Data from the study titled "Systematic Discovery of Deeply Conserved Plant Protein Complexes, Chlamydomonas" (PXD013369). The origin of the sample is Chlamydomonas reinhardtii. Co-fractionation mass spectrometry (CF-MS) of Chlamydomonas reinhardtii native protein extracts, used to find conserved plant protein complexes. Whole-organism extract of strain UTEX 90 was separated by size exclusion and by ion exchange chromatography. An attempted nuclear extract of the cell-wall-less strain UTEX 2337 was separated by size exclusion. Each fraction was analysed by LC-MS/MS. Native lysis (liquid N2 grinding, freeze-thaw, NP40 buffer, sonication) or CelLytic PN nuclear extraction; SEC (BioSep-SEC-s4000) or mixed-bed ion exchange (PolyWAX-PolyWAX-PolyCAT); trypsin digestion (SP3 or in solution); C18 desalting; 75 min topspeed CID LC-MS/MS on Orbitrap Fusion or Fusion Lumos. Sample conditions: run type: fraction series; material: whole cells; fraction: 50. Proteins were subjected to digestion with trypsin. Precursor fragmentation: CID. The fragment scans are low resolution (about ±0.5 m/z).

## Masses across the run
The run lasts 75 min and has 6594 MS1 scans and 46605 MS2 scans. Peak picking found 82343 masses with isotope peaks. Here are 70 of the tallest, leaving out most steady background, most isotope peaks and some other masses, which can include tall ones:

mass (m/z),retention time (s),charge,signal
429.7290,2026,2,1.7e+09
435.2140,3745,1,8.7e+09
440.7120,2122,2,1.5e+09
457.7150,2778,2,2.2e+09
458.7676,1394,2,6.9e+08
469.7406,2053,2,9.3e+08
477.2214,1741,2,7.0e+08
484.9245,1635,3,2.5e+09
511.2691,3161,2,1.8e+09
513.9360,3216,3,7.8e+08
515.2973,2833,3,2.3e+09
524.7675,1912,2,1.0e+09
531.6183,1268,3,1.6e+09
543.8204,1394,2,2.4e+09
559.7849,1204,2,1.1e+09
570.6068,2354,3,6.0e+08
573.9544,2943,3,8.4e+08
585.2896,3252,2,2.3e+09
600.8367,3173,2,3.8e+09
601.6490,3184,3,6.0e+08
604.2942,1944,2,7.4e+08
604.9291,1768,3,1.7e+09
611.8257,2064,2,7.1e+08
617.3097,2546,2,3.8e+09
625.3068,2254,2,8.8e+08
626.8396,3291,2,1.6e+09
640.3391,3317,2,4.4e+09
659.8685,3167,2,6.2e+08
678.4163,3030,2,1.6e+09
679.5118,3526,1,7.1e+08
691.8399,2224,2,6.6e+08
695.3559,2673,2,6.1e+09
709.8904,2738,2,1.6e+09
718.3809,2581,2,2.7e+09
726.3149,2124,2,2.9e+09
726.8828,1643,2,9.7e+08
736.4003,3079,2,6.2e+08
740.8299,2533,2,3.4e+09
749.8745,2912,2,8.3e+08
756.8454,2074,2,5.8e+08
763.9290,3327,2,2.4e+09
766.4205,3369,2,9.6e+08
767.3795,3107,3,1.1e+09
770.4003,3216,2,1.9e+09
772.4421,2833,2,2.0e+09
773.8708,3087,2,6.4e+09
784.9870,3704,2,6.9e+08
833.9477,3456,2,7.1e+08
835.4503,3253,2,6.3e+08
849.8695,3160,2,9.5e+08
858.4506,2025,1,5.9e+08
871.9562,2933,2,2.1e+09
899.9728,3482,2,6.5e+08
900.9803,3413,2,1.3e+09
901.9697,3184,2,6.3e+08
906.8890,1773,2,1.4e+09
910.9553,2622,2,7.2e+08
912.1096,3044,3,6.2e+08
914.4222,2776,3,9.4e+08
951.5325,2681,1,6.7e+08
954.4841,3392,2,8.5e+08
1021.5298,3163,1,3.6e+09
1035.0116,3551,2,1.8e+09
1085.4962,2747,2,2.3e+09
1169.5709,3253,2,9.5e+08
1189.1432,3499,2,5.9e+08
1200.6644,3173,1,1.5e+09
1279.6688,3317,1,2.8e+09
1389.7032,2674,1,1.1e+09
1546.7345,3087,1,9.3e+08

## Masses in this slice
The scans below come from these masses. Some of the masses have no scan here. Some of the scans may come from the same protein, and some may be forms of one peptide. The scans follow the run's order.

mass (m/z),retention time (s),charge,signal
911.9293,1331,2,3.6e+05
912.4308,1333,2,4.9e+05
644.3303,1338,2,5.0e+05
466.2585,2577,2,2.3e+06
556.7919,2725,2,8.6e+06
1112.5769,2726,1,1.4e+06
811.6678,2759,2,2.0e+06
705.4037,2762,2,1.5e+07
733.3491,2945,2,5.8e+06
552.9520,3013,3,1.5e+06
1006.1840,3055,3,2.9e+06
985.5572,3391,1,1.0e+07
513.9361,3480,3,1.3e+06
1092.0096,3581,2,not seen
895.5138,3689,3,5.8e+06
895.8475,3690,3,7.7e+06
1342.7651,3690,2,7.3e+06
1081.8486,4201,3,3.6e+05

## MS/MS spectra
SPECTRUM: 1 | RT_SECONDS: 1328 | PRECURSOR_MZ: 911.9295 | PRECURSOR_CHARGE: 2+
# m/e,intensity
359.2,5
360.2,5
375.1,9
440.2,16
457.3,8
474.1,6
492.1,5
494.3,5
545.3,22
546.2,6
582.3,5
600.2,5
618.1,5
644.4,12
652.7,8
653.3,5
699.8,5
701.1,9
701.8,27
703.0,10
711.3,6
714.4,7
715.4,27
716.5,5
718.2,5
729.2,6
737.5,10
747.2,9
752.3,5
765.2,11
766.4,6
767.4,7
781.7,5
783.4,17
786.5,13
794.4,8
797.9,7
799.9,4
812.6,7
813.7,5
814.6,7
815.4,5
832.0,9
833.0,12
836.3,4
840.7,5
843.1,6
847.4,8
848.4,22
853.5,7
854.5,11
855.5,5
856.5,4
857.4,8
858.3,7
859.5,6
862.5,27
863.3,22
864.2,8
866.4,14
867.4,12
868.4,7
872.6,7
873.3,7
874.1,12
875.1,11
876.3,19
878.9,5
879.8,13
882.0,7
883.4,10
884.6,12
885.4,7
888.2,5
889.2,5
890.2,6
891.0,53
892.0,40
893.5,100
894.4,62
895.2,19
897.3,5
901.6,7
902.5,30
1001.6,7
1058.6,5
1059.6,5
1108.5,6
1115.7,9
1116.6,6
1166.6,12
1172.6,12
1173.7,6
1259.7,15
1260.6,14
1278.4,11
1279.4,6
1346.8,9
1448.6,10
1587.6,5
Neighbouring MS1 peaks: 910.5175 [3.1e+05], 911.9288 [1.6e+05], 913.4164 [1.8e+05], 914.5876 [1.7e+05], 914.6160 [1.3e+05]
Putative peptide: ASGSSSSSGGGSGAAAVAVAER
Posterior probability: 99%
From: DNA topoisomerase (ATP-hydrolyzing) (CHLRE_04g221650v5, A0A2K3DUA4)
Peak labels: 375.1 = y3; 545.3 = y5; 644.4 = y6; 715.4 = y7; 786.5 = y8; 857.4 = y9; 1001.6 = y11; 1058.6 = y12; 1115.7 = y13; 1172.6 = y14; 1259.7 = y15; 1346.8 = y16; 833.0 = y20++; 765.2 = b10; 1108.5 = b15; 1278.4 = b17; 1448.6 = b19; 457.3 = y4-NH3; 747.2 = b10-H2O; 902.5 = parent-H2O++; 716.5 = y7 isotope; 766.4 = b10 isotope; 1116.6 = y13 isotope; 1173.7 = y14 isotope; 1260.6 = y15 isotope; 1279.4 = b17 isotope

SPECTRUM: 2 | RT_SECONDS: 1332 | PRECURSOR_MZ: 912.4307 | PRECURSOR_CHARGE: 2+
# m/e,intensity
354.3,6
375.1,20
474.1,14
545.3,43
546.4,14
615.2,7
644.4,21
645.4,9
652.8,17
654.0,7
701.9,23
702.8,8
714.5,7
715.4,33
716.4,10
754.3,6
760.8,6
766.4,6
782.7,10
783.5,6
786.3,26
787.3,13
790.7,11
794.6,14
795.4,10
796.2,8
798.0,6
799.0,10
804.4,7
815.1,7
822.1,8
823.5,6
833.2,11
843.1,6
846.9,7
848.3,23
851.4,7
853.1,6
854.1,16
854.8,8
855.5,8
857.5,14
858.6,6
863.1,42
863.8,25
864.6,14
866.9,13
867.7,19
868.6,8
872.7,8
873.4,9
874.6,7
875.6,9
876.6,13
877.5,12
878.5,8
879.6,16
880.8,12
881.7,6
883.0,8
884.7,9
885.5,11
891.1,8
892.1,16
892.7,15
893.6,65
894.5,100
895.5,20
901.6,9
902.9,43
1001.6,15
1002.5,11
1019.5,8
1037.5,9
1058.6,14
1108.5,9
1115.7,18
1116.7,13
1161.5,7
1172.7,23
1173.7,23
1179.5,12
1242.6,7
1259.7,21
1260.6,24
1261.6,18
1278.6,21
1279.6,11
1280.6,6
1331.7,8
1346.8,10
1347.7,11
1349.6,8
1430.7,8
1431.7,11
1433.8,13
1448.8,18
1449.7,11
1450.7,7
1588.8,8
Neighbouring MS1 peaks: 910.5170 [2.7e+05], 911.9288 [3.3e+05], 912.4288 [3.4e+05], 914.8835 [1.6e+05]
Putative peptide: ASGSSSSSGGGSGAAAVAVAER as its M+1 isotope
Posterior probability: 99%
From: DNA topoisomerase (ATP-hydrolyzing) (CHLRE_04g221650v5, A0A2K3DUA4)
Peak labels: 375.1 = y3; 545.3 = y5; 644.4 = y6; 715.4 = y7; 786.3 = y8; 857.5 = y9; 1001.6 = y11; 1058.6 = y12; 1115.7 = y13; 1172.7 = y14; 1259.7 = y15; 1346.8 = y16; 1433.8 = y17; 760.8 = y18++; 833.2 = y20++; 876.6 = y21++; 1037.5 = b14; 1108.5 = b15; 1179.5 = b16; 1278.6 = b17; 1349.6 = b18; 1448.8 = b19; 1242.6 = y15-NH3; 804.4 = b11-H2O; 1019.5 = b14-H2O; 1161.5 = b16-H2O; 1260.6 = b17-H2O; 1331.7 = b18-H2O; 1430.7 = b19-H2O; 902.9 = parent-H2O++; 546.4 = y5 isotope; 645.4 = y6 isotope; 716.4 = y7 isotope; 787.3 = y8 isotope; 858.6 = y9 isotope; 1002.5 = y11 isotope; 1116.7 = y13 isotope; 1261.6 = b17-H2O isotope; 1279.6 = b17 isotope; 1449.7 = b19 isotope

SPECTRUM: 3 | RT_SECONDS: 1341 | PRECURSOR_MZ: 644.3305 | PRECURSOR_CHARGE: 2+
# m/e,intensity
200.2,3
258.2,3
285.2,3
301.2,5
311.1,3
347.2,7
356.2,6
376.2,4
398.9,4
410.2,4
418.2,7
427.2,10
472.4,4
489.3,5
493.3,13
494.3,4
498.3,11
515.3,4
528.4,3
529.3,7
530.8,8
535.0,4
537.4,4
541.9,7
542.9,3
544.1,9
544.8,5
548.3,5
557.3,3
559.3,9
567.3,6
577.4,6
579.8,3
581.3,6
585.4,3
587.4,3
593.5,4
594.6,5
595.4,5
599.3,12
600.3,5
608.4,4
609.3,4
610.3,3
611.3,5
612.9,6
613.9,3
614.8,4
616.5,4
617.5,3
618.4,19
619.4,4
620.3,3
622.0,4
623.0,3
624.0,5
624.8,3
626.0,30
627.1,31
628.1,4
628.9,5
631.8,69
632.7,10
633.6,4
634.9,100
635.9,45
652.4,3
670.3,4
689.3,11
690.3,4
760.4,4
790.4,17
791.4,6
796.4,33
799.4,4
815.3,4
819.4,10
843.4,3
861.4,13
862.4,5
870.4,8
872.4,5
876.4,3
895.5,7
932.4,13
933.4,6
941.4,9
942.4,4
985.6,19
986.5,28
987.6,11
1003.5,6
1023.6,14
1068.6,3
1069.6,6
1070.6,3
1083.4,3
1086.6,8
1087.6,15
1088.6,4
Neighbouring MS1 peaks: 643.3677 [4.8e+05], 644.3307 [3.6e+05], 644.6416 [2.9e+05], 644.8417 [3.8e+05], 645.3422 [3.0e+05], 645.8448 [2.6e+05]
Putative peptide: AAAAAAATAEAAAEK
Posterior probability: 99%
From: DNA topoisomerase (ATP-hydrolyzing) (CHLRE_04g221650v5, A0A2K3DUA4)
Peak labels: 347.2 = y3; 418.2 = y4; 489.3 = y5; 618.4 = y6; 689.3 = y7; 790.4 = y8; 861.4 = y9; 932.4 = y10; 1003.5 = y11; 285.2 = b4; 356.2 = b5; 427.2 = b6; 498.3 = b7; 599.3 = b8; 670.3 = b9; 799.4 = b10; 870.4 = b11; 941.4 = b12; 258.2 = y2-H2O; 843.4 = y9-H2O; 985.6 = y11-H2O; 986.5 = y11-NH3; 493.3 = y11-H2O++; 581.3 = b8-H2O; 652.4 = b9-H2O; 634.9 = parent-H2O++; 619.4 = y6 isotope; 690.3 = y7 isotope; 791.4 = y8 isotope; 862.4 = y9 isotope; 933.4 = y10 isotope; 942.4 = b12 isotope; 987.6 = y11-NH3 isotope

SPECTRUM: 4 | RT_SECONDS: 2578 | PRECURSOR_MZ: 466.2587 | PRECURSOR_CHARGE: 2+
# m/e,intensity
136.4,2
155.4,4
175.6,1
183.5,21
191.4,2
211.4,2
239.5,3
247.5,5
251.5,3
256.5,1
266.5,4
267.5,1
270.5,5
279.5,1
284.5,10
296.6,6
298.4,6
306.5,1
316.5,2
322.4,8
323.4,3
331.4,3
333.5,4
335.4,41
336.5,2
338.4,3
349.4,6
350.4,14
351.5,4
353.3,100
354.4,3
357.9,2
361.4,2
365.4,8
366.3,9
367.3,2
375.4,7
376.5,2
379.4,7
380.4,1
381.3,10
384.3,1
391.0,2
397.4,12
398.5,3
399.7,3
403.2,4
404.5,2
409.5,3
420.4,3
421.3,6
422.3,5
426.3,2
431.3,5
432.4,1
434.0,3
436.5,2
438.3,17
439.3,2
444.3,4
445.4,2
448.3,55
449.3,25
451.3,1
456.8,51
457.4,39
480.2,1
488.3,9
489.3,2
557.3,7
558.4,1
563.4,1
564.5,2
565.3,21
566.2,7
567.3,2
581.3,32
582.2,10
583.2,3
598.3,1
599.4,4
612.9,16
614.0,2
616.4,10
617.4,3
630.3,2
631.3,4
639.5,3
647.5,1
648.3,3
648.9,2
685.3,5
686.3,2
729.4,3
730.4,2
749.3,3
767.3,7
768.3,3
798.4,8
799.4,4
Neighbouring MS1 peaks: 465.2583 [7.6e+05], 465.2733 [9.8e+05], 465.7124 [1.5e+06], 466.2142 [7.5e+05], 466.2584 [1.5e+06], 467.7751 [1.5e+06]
Putative peptide: DSLQLKLD
Posterior probability: 90%
From: Proteasome subunit beta (CHLRE_26g756797v5, A0A2K3CN11)
Peak labels: 375.4 = y3; 488.3 = y4; 616.4 = y5; 729.4 = y6; 365.4 = y6++; 444.3 = b4; 557.3 = b5; 685.3 = b6; 798.4 = b7; 599.4 = y5-NH3; 456.8 = parent-H2O++; 376.5 = y3 isotope; 489.3 = y4 isotope; 558.4 = b5 isotope; 617.4 = y5 isotope; 686.3 = b6 isotope; 730.4 = y6 isotope

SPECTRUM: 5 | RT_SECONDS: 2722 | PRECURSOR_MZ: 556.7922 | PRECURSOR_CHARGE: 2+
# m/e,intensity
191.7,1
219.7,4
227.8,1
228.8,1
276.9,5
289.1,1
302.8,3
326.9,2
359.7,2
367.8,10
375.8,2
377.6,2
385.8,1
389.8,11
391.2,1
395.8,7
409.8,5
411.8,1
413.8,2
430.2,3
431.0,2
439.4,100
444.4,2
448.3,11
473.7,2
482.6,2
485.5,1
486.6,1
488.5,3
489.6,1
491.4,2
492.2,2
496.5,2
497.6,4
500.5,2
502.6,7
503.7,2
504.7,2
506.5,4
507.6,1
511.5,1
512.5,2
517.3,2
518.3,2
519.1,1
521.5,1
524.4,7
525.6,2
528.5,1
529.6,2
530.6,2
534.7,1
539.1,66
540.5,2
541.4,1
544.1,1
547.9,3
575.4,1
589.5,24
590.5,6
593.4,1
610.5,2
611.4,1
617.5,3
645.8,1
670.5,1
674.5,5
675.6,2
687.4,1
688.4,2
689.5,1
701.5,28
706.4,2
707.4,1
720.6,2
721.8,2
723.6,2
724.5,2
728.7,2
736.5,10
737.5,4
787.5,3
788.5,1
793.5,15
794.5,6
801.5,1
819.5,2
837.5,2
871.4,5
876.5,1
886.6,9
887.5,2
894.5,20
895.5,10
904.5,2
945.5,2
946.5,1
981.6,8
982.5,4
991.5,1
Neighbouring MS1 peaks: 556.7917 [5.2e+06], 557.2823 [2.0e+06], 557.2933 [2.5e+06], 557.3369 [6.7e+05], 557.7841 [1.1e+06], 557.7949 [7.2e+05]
Putative peptide: MSTGFSILTR
Posterior probability: 99%
From: Proteasome subunit beta (CHLRE_26g756797v5, A0A2K3CN11)
Peak labels: 589.5 = y5; 736.5 = y6; 793.5 = y7; 894.5 = y8; 981.6 = y9; 524.4 = b5; 837.5 = b8; 706.4 = b7-H2O; 547.9 = parent-H2O++; 525.6 = b5 isotope; 590.5 = y5 isotope; 707.4 = b7-H2O isotope; 737.5 = y6 isotope; 794.5 = y7 isotope; 895.5 = y8 isotope; 982.5 = y9 isotope

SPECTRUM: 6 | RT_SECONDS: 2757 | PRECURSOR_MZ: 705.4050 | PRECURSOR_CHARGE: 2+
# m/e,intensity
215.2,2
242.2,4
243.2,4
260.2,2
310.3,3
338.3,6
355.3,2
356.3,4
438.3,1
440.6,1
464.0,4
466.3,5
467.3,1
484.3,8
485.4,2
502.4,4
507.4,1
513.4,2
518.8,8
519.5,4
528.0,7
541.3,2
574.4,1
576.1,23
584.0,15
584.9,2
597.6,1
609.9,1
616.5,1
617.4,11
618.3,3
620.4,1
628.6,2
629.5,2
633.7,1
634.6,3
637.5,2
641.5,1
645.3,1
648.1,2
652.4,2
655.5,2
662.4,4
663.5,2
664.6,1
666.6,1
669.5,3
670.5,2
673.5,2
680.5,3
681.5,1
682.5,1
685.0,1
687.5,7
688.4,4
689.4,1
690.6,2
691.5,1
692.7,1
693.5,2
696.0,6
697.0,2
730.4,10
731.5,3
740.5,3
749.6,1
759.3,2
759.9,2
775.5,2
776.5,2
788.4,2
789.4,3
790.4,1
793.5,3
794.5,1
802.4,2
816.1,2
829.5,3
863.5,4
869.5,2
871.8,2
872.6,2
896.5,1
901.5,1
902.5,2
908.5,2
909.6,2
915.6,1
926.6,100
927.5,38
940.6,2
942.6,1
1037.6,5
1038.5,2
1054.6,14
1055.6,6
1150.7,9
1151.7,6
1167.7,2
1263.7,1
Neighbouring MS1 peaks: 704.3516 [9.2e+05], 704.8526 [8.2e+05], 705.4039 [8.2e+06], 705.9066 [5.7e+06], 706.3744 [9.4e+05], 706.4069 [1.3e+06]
Putative peptide: ELIQPVLDNQLK
Posterior probability: 99%
From: Proteasome subunit beta (CHLRE_26g756797v5, A0A2K3CN11)
Peak labels: 502.4 = y4; 617.4 = y5; 730.4 = y6; 829.5 = y7; 926.6 = y8; 464.0 = y8++; 1054.6 = y9; 528.0 = y9++; 1167.7 = y10; 356.3 = b3; 484.3 = b4; 680.5 = b6; 793.5 = b7; 1150.7 = b10; 242.2 = y2-H2O; 1037.6 = y9-NH3; 338.3 = b3-H2O; 466.3 = b4-H2O; 662.4 = b6-H2O; 485.4 = b4 isotope; 618.3 = y5 isotope; 681.5 = b6 isotope; 731.5 = y6 isotope; 794.5 = b7 isotope; 927.5 = y8 isotope; 1038.5 = y9-NH3 isotope; 1055.6 = y9 isotope; 1151.7 = b10 isotope

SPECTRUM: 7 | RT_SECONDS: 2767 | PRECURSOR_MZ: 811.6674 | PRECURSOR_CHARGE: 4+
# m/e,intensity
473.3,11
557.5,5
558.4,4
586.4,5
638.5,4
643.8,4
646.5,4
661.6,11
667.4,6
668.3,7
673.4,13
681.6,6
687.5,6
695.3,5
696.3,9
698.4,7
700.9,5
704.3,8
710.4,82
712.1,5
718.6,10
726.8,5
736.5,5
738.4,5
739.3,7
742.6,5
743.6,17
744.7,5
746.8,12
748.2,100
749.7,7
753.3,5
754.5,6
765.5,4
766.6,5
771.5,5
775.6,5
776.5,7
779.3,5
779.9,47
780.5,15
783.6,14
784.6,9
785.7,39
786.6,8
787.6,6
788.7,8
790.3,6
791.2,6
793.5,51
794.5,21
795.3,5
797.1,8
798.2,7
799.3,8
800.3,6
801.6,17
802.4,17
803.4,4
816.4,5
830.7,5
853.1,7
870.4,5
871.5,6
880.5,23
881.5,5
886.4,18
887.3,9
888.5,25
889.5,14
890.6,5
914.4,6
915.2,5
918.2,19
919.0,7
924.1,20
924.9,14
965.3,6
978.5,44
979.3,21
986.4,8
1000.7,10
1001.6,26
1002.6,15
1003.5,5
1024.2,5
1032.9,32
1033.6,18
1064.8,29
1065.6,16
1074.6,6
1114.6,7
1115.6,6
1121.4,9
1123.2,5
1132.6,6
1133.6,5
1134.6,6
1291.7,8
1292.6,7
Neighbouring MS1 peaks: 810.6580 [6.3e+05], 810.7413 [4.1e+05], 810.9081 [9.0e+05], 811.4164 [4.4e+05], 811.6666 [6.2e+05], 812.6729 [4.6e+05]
Putative peptide: HVMYVHNHGRPMSLPATAQLLSNTLYYK as its M+2 isotope
Posterior probability: 98%
From: Proteasome subunit beta (CHLRE_26g756797v5, A0A2K3CN11)
Peak labels: 473.3 = y3; 586.4 = y4; 687.5 = y5; 801.6 = y6; 888.5 = y7; 1001.6 = y8; 1114.6 = y9; 743.6 = y13++; 1000.7 = b18++; 1064.8 = b19++; 710.4 = b19+++; 1121.4 = b20++; 748.2 = b20+++; 785.7 = b21+++; 886.4 = b24+++; 924.1 = b25+++; 978.5 = b26+++; 1032.9 = b27+++; 889.5 = y7 isotope; 1002.6 = y8 isotope; 1115.6 = y9 isotope

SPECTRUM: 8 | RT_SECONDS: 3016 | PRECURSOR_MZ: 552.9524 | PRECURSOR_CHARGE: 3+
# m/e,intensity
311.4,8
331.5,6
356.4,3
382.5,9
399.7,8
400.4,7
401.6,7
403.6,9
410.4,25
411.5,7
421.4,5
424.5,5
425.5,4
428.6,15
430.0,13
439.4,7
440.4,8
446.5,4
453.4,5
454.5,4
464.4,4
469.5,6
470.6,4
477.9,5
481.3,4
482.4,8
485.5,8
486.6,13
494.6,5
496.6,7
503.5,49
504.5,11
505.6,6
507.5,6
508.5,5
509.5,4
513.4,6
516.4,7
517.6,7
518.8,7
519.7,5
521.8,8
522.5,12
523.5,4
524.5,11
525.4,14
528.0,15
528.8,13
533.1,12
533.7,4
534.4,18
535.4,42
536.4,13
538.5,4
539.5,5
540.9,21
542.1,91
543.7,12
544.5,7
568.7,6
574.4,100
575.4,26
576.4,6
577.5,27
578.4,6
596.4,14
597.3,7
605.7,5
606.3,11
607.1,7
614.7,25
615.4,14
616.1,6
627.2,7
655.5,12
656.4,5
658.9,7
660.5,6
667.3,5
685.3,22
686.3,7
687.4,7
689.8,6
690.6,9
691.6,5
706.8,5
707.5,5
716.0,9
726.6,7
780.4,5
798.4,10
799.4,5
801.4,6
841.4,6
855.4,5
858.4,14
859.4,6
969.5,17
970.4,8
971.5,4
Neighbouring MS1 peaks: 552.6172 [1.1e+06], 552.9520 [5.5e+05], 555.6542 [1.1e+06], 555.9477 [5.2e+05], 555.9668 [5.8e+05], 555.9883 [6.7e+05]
Putative peptide: EQAVWALGNIAGDSPK as its M+1 isotope
Posterior probability: 90%
Also possible: IMSGKAPGGGGGGQGGGRR (5%)
More than one peptide fits the precursor and some of the fragments.
From: Importin subunit alpha (CHLRE_04g215850v5, A8J9Q1)
Peak labels under the best match: 503.5 = y5; 574.4 = y6; 801.4 = y8; 858.4 = y9; 430.0 = y9++; 486.6 = y10++; 685.3 = b6; 798.4 = b7; 428.6 = b8++; 969.5 = b9; 485.5 = b9++; 542.1 = b10++; 577.5 = b11++; 596.4 = b5-H2O; 533.1 = b10-H2O++; 504.5 = y5 isotope; 575.4 = y6 isotope; 686.3 = b6 isotope; 799.4 = b7 isotope; 859.4 = y9 isotope; 970.4 = b9 isotope

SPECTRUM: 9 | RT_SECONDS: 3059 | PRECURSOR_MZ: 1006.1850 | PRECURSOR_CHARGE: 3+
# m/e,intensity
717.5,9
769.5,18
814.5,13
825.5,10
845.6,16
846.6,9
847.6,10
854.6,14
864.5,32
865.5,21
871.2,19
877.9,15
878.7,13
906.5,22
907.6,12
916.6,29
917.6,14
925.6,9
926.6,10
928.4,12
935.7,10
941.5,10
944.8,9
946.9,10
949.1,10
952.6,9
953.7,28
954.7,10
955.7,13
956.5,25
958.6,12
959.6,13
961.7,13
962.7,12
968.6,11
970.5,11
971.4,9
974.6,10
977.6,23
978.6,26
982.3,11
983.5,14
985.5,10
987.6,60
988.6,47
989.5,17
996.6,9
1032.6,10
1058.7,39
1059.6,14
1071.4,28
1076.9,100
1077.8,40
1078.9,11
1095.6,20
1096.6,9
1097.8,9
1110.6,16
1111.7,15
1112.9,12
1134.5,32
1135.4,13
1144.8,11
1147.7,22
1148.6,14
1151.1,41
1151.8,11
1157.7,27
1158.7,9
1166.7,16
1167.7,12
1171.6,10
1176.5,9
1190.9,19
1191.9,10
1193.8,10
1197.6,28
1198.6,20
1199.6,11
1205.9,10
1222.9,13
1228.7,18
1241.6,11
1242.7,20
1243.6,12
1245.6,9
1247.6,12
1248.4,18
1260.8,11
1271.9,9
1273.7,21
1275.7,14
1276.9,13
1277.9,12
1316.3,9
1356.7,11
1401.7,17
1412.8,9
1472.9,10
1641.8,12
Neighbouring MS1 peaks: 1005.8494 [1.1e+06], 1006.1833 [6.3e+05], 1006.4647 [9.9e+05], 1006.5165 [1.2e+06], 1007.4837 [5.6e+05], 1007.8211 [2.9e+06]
Putative peptide: LASLHNLDPSLNPYGYIAVAHYSTGVSR as its M+1 isotope
Posterior probability: 98%
From: Flagellar associated protein (CHLRE_05g245701v5, A0A2K3DS96)
Peak labels: 769.5 = y7; 906.5 = y8; 977.6 = y9; 1147.7 = y11; 1260.8 = y12; 871.2 = y16++; 1076.9 = y20++; 1134.5 = y21++; 1190.9 = y22++; 1316.3 = y24++; 864.5 = b8; 1275.7 = b12; 1205.9 = b22++; 959.6 = y9-H2O; 865.5 = b8 isotope; 907.6 = y8 isotope; 1148.6 = y11 isotope; 1276.9 = b12 isotope

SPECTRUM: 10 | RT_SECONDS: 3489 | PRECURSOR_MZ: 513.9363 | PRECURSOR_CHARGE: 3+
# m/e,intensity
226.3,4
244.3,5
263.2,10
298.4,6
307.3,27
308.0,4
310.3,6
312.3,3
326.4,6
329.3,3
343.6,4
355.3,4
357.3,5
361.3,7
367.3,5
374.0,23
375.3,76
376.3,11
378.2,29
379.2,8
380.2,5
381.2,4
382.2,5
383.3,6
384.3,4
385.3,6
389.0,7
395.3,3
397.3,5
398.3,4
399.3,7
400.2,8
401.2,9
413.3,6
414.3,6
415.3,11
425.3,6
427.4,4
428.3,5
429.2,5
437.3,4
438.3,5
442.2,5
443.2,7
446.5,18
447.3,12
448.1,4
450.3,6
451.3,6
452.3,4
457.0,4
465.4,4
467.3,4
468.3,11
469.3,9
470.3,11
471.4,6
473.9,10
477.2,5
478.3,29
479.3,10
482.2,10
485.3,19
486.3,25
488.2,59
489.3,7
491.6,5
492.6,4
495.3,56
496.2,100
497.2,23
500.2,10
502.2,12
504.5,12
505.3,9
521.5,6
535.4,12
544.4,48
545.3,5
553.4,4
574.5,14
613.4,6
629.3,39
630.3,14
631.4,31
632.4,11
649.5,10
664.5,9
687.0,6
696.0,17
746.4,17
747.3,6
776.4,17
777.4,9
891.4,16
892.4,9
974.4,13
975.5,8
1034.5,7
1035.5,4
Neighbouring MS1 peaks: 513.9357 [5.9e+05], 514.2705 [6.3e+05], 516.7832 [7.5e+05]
Putative peptide: no reliable match

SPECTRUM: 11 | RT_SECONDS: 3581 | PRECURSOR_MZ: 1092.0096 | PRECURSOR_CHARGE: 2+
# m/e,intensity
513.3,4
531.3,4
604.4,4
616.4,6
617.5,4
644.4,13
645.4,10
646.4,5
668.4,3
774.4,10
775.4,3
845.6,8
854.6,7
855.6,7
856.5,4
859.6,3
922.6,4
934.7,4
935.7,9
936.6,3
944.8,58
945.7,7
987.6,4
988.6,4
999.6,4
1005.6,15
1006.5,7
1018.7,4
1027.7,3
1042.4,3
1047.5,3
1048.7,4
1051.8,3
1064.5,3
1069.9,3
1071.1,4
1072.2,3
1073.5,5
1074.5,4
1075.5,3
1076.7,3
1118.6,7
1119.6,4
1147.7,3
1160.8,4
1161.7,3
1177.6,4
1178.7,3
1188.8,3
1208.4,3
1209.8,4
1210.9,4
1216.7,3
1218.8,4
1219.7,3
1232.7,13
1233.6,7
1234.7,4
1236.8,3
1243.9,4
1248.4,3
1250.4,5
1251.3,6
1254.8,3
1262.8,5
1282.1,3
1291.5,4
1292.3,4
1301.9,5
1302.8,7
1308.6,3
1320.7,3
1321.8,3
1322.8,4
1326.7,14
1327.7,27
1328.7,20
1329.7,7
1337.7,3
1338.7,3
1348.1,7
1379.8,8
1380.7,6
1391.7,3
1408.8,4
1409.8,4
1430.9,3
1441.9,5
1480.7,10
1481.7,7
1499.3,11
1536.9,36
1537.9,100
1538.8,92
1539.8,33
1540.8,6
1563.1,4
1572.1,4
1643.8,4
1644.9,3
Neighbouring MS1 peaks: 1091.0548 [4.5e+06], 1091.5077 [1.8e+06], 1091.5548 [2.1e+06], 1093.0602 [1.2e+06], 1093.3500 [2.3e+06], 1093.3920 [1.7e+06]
Putative peptide: FFPFYTFNLC[+57.0215]AGLDEQGR as its M+1 isotope
Posterior probability: 98%
From: Proteasome subunit beta (CHLRE_26g756797v5, A0A2K3CN11)
Peak labels: 604.4 = y5; 774.4 = y7; 845.6 = y8; 1005.6 = y9; 1118.6 = y10; 1232.7 = y11; 1379.8 = y12; 1480.7 = y13; 1643.8 = y14; 944.8 = y16++; 1064.5 = b8; 1177.6 = b9; 1337.7 = b10; 1408.8 = b11; 987.6 = y9-H2O; 935.7 = y16-H2O++; 1047.5 = b8-NH3; 1320.7 = b10-NH3; 1391.7 = b11-NH3; 922.6 = a7; 1006.5 = y9 isotope; 1119.6 = y10 isotope; 1178.7 = b9 isotope; 1233.6 = y11 isotope; 1321.8 = b10-NH3 isotope; 1409.8 = b11 isotope; 1481.7 = y13 isotope; 1644.9 = y14 isotope

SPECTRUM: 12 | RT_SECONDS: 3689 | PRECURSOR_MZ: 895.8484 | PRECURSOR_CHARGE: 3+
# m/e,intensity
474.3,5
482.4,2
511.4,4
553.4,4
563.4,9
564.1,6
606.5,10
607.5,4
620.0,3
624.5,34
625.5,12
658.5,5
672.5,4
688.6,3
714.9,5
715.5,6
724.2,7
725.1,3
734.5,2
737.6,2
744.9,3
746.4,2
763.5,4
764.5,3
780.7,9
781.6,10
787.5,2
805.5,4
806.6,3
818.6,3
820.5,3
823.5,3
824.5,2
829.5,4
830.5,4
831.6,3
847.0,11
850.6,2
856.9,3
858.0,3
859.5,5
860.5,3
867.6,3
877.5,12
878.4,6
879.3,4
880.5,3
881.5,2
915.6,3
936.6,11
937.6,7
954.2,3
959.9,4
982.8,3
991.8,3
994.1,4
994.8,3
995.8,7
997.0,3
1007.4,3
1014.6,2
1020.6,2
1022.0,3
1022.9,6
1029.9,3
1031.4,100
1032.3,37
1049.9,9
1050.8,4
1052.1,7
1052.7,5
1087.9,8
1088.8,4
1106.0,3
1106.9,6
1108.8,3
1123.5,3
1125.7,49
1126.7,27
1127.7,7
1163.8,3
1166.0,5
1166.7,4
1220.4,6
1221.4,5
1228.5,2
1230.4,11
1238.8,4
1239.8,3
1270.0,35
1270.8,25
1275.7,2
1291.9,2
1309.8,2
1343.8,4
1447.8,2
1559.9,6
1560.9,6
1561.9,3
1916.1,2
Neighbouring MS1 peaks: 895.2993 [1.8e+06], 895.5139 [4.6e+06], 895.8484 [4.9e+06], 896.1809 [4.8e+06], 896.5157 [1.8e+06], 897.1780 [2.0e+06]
Putative peptide: AASPLALPPQN[+0.9840]TLTALPLEQALDLVK
Posterior probability: 75%
Also possible: AASPLALPPQ[+0.9840]NTLTALPLEQALDLVK (15%)
From: Proteasome subunit beta (CHLRE_26g756797v5, A0A2K3CN11)
Peak labels under the best match: 474.3 = y4; 658.5 = y6; 915.6 = y8; 1125.7 = y10; 563.4 = y10++; 1238.8 = y11; 1309.8 = y12; 1031.4 = y19++; 1087.9 = y20++; 624.5 = b7; 818.6 = b9; 1275.7 = b13; 1447.8 = b15; 780.7 = b16++; 1049.9 = b21++; 1270.0 = b25++; 606.5 = b7-H2O; 877.5 = b18-H2O++ or b18-NH3++; 607.5 = b7-H2O isotope; 625.5 = b7 isotope; 1126.7 = y10 isotope; 1239.8 = y11 isotope

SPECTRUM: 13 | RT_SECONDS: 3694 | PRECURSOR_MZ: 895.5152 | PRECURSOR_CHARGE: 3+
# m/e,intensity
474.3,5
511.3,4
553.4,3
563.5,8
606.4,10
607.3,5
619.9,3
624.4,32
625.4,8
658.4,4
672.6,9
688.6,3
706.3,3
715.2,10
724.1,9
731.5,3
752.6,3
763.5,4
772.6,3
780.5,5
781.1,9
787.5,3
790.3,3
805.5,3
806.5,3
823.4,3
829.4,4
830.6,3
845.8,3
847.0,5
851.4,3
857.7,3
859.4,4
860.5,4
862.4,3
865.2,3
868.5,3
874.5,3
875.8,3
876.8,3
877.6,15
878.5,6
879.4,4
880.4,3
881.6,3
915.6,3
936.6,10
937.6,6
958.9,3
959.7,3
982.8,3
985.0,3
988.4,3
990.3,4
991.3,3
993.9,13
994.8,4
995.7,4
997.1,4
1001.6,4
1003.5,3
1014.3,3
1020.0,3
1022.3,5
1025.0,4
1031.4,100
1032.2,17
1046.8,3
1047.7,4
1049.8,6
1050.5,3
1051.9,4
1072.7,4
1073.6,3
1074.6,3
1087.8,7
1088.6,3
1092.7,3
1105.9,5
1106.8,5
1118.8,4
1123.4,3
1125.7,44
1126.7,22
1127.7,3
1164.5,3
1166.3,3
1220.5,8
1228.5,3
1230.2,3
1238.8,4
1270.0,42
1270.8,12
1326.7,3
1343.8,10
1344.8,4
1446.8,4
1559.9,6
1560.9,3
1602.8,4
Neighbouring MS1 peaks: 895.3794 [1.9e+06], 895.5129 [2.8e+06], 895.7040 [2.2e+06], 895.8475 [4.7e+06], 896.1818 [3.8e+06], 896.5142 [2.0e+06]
Putative peptide: AASPLALPPQNTLTALPLEQALDLVK
Posterior probability: 90%
From: Proteasome subunit beta (CHLRE_26g756797v5, A0A2K3CN11)
Peak labels: 474.3 = y4; 658.4 = y6; 915.6 = y8; 1125.7 = y10; 563.5 = y10++; 1238.8 = y11; 1031.4 = y19++; 1087.8 = y20++; 511.3 = b6; 624.4 = b7; 1446.8 = b15; 724.1 = b15++; 1559.9 = b16; 1220.5 = b24++; 1270.0 = b25++; 606.4 = b7-H2O; 715.2 = b15-H2O++; 607.3 = b7-H2O isotope; 625.4 = b7 isotope; 1126.7 = y10 isotope; 1560.9 = b16 isotope

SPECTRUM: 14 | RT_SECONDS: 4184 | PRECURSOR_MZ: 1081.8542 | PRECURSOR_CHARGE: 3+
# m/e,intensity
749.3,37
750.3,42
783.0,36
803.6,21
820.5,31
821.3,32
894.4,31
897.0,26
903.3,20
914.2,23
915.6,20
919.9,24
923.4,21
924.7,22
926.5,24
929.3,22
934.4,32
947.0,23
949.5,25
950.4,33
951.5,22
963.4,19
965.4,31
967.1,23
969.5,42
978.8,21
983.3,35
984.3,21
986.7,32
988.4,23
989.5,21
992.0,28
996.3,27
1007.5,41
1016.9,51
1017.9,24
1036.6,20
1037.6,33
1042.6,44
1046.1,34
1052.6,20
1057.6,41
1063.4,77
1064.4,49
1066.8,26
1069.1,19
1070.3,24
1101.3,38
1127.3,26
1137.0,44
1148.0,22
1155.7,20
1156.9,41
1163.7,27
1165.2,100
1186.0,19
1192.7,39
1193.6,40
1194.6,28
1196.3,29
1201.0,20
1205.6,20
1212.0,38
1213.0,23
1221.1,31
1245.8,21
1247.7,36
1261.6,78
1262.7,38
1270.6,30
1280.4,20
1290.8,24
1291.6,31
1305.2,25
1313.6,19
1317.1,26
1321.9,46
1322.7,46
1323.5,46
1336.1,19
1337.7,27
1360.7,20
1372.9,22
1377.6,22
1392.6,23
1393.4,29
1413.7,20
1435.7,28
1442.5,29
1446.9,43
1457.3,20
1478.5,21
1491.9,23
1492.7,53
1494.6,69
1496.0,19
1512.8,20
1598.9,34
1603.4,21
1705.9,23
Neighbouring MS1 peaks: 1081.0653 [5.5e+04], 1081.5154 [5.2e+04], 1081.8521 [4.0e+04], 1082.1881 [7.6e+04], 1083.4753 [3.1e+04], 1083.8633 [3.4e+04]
Putative peptide: no reliable match

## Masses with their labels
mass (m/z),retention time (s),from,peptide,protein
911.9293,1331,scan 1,ASGSSSSSGGGSGAAAVAVAER,DNA topoisomerase (ATP-hydrolyzing) (A0A2K3DUA4)
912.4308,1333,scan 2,ASGSSSSSGGGSGAAAVAVAER as its M+1 isotope,DNA topoisomerase (ATP-hydrolyzing) (A0A2K3DUA4)
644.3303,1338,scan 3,AAAAAAATAEAAAEK,DNA topoisomerase (ATP-hydrolyzing) (A0A2K3DUA4)
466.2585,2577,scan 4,DSLQLKLD,Proteasome subunit beta (A0A2K3CN11)
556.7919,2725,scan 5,MSTGFSILTR,Proteasome subunit beta (A0A2K3CN11)
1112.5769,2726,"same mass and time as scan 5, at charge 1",MSTGFSILTR,Proteasome subunit beta (A0A2K3CN11)
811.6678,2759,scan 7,HVMYVHNHGRPMSLPATAQLLSNTLYYK as its M+2 isotope,Proteasome subunit beta (A0A2K3CN11)
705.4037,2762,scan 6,ELIQPVLDNQLK,Proteasome subunit beta (A0A2K3CN11)
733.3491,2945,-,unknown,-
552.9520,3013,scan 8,EQAVWALGNIAGDSPK as its M+1 isotope,Importin subunit alpha (A8J9Q1)
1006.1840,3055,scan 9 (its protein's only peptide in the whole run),LASLHNLDPSLNPYGYIAVAHYSTGVSR as its M+1 isotope,Flagellar associated protein (A0A2K3DS96) (rests on one peptide)
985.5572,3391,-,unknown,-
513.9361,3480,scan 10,unknown,-
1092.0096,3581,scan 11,FFPFYTFNLC[+57.0215]AGLDEQGR as its M+1 isotope,Proteasome subunit beta (A0A2K3CN11)
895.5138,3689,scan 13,AASPLALPPQNTLTALPLEQALDLVK,Proteasome subunit beta (A0A2K3CN11)
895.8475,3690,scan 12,AASPLALPPQN[+0.9840]TLTALPLEQALDLVK (uncertain),Proteasome subunit beta (A0A2K3CN11)
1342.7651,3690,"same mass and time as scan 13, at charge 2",AASPLALPPQNTLTALPLEQALDLVK,Proteasome subunit beta (A0A2K3CN11)
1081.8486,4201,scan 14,unknown,-

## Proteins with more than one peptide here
- Scans 1, 2 and 3: 2 peptides of DNA topoisomerase (ATP-hydrolyzing) (CHLRE_04g221650v5, A0A2K3DUA4). These scans cover residues 132-153 and 425-439 of its 1350 residues.
- Scans 4, 5, 6, 7, 11, 12 and 13: 6 peptides of Proteasome subunit beta (CHLRE_26g756797v5, A0A2K3CN11). These scans cover residues 58-67, 101-128, 130-147, 172-209 and 239-246 of its 246 residues.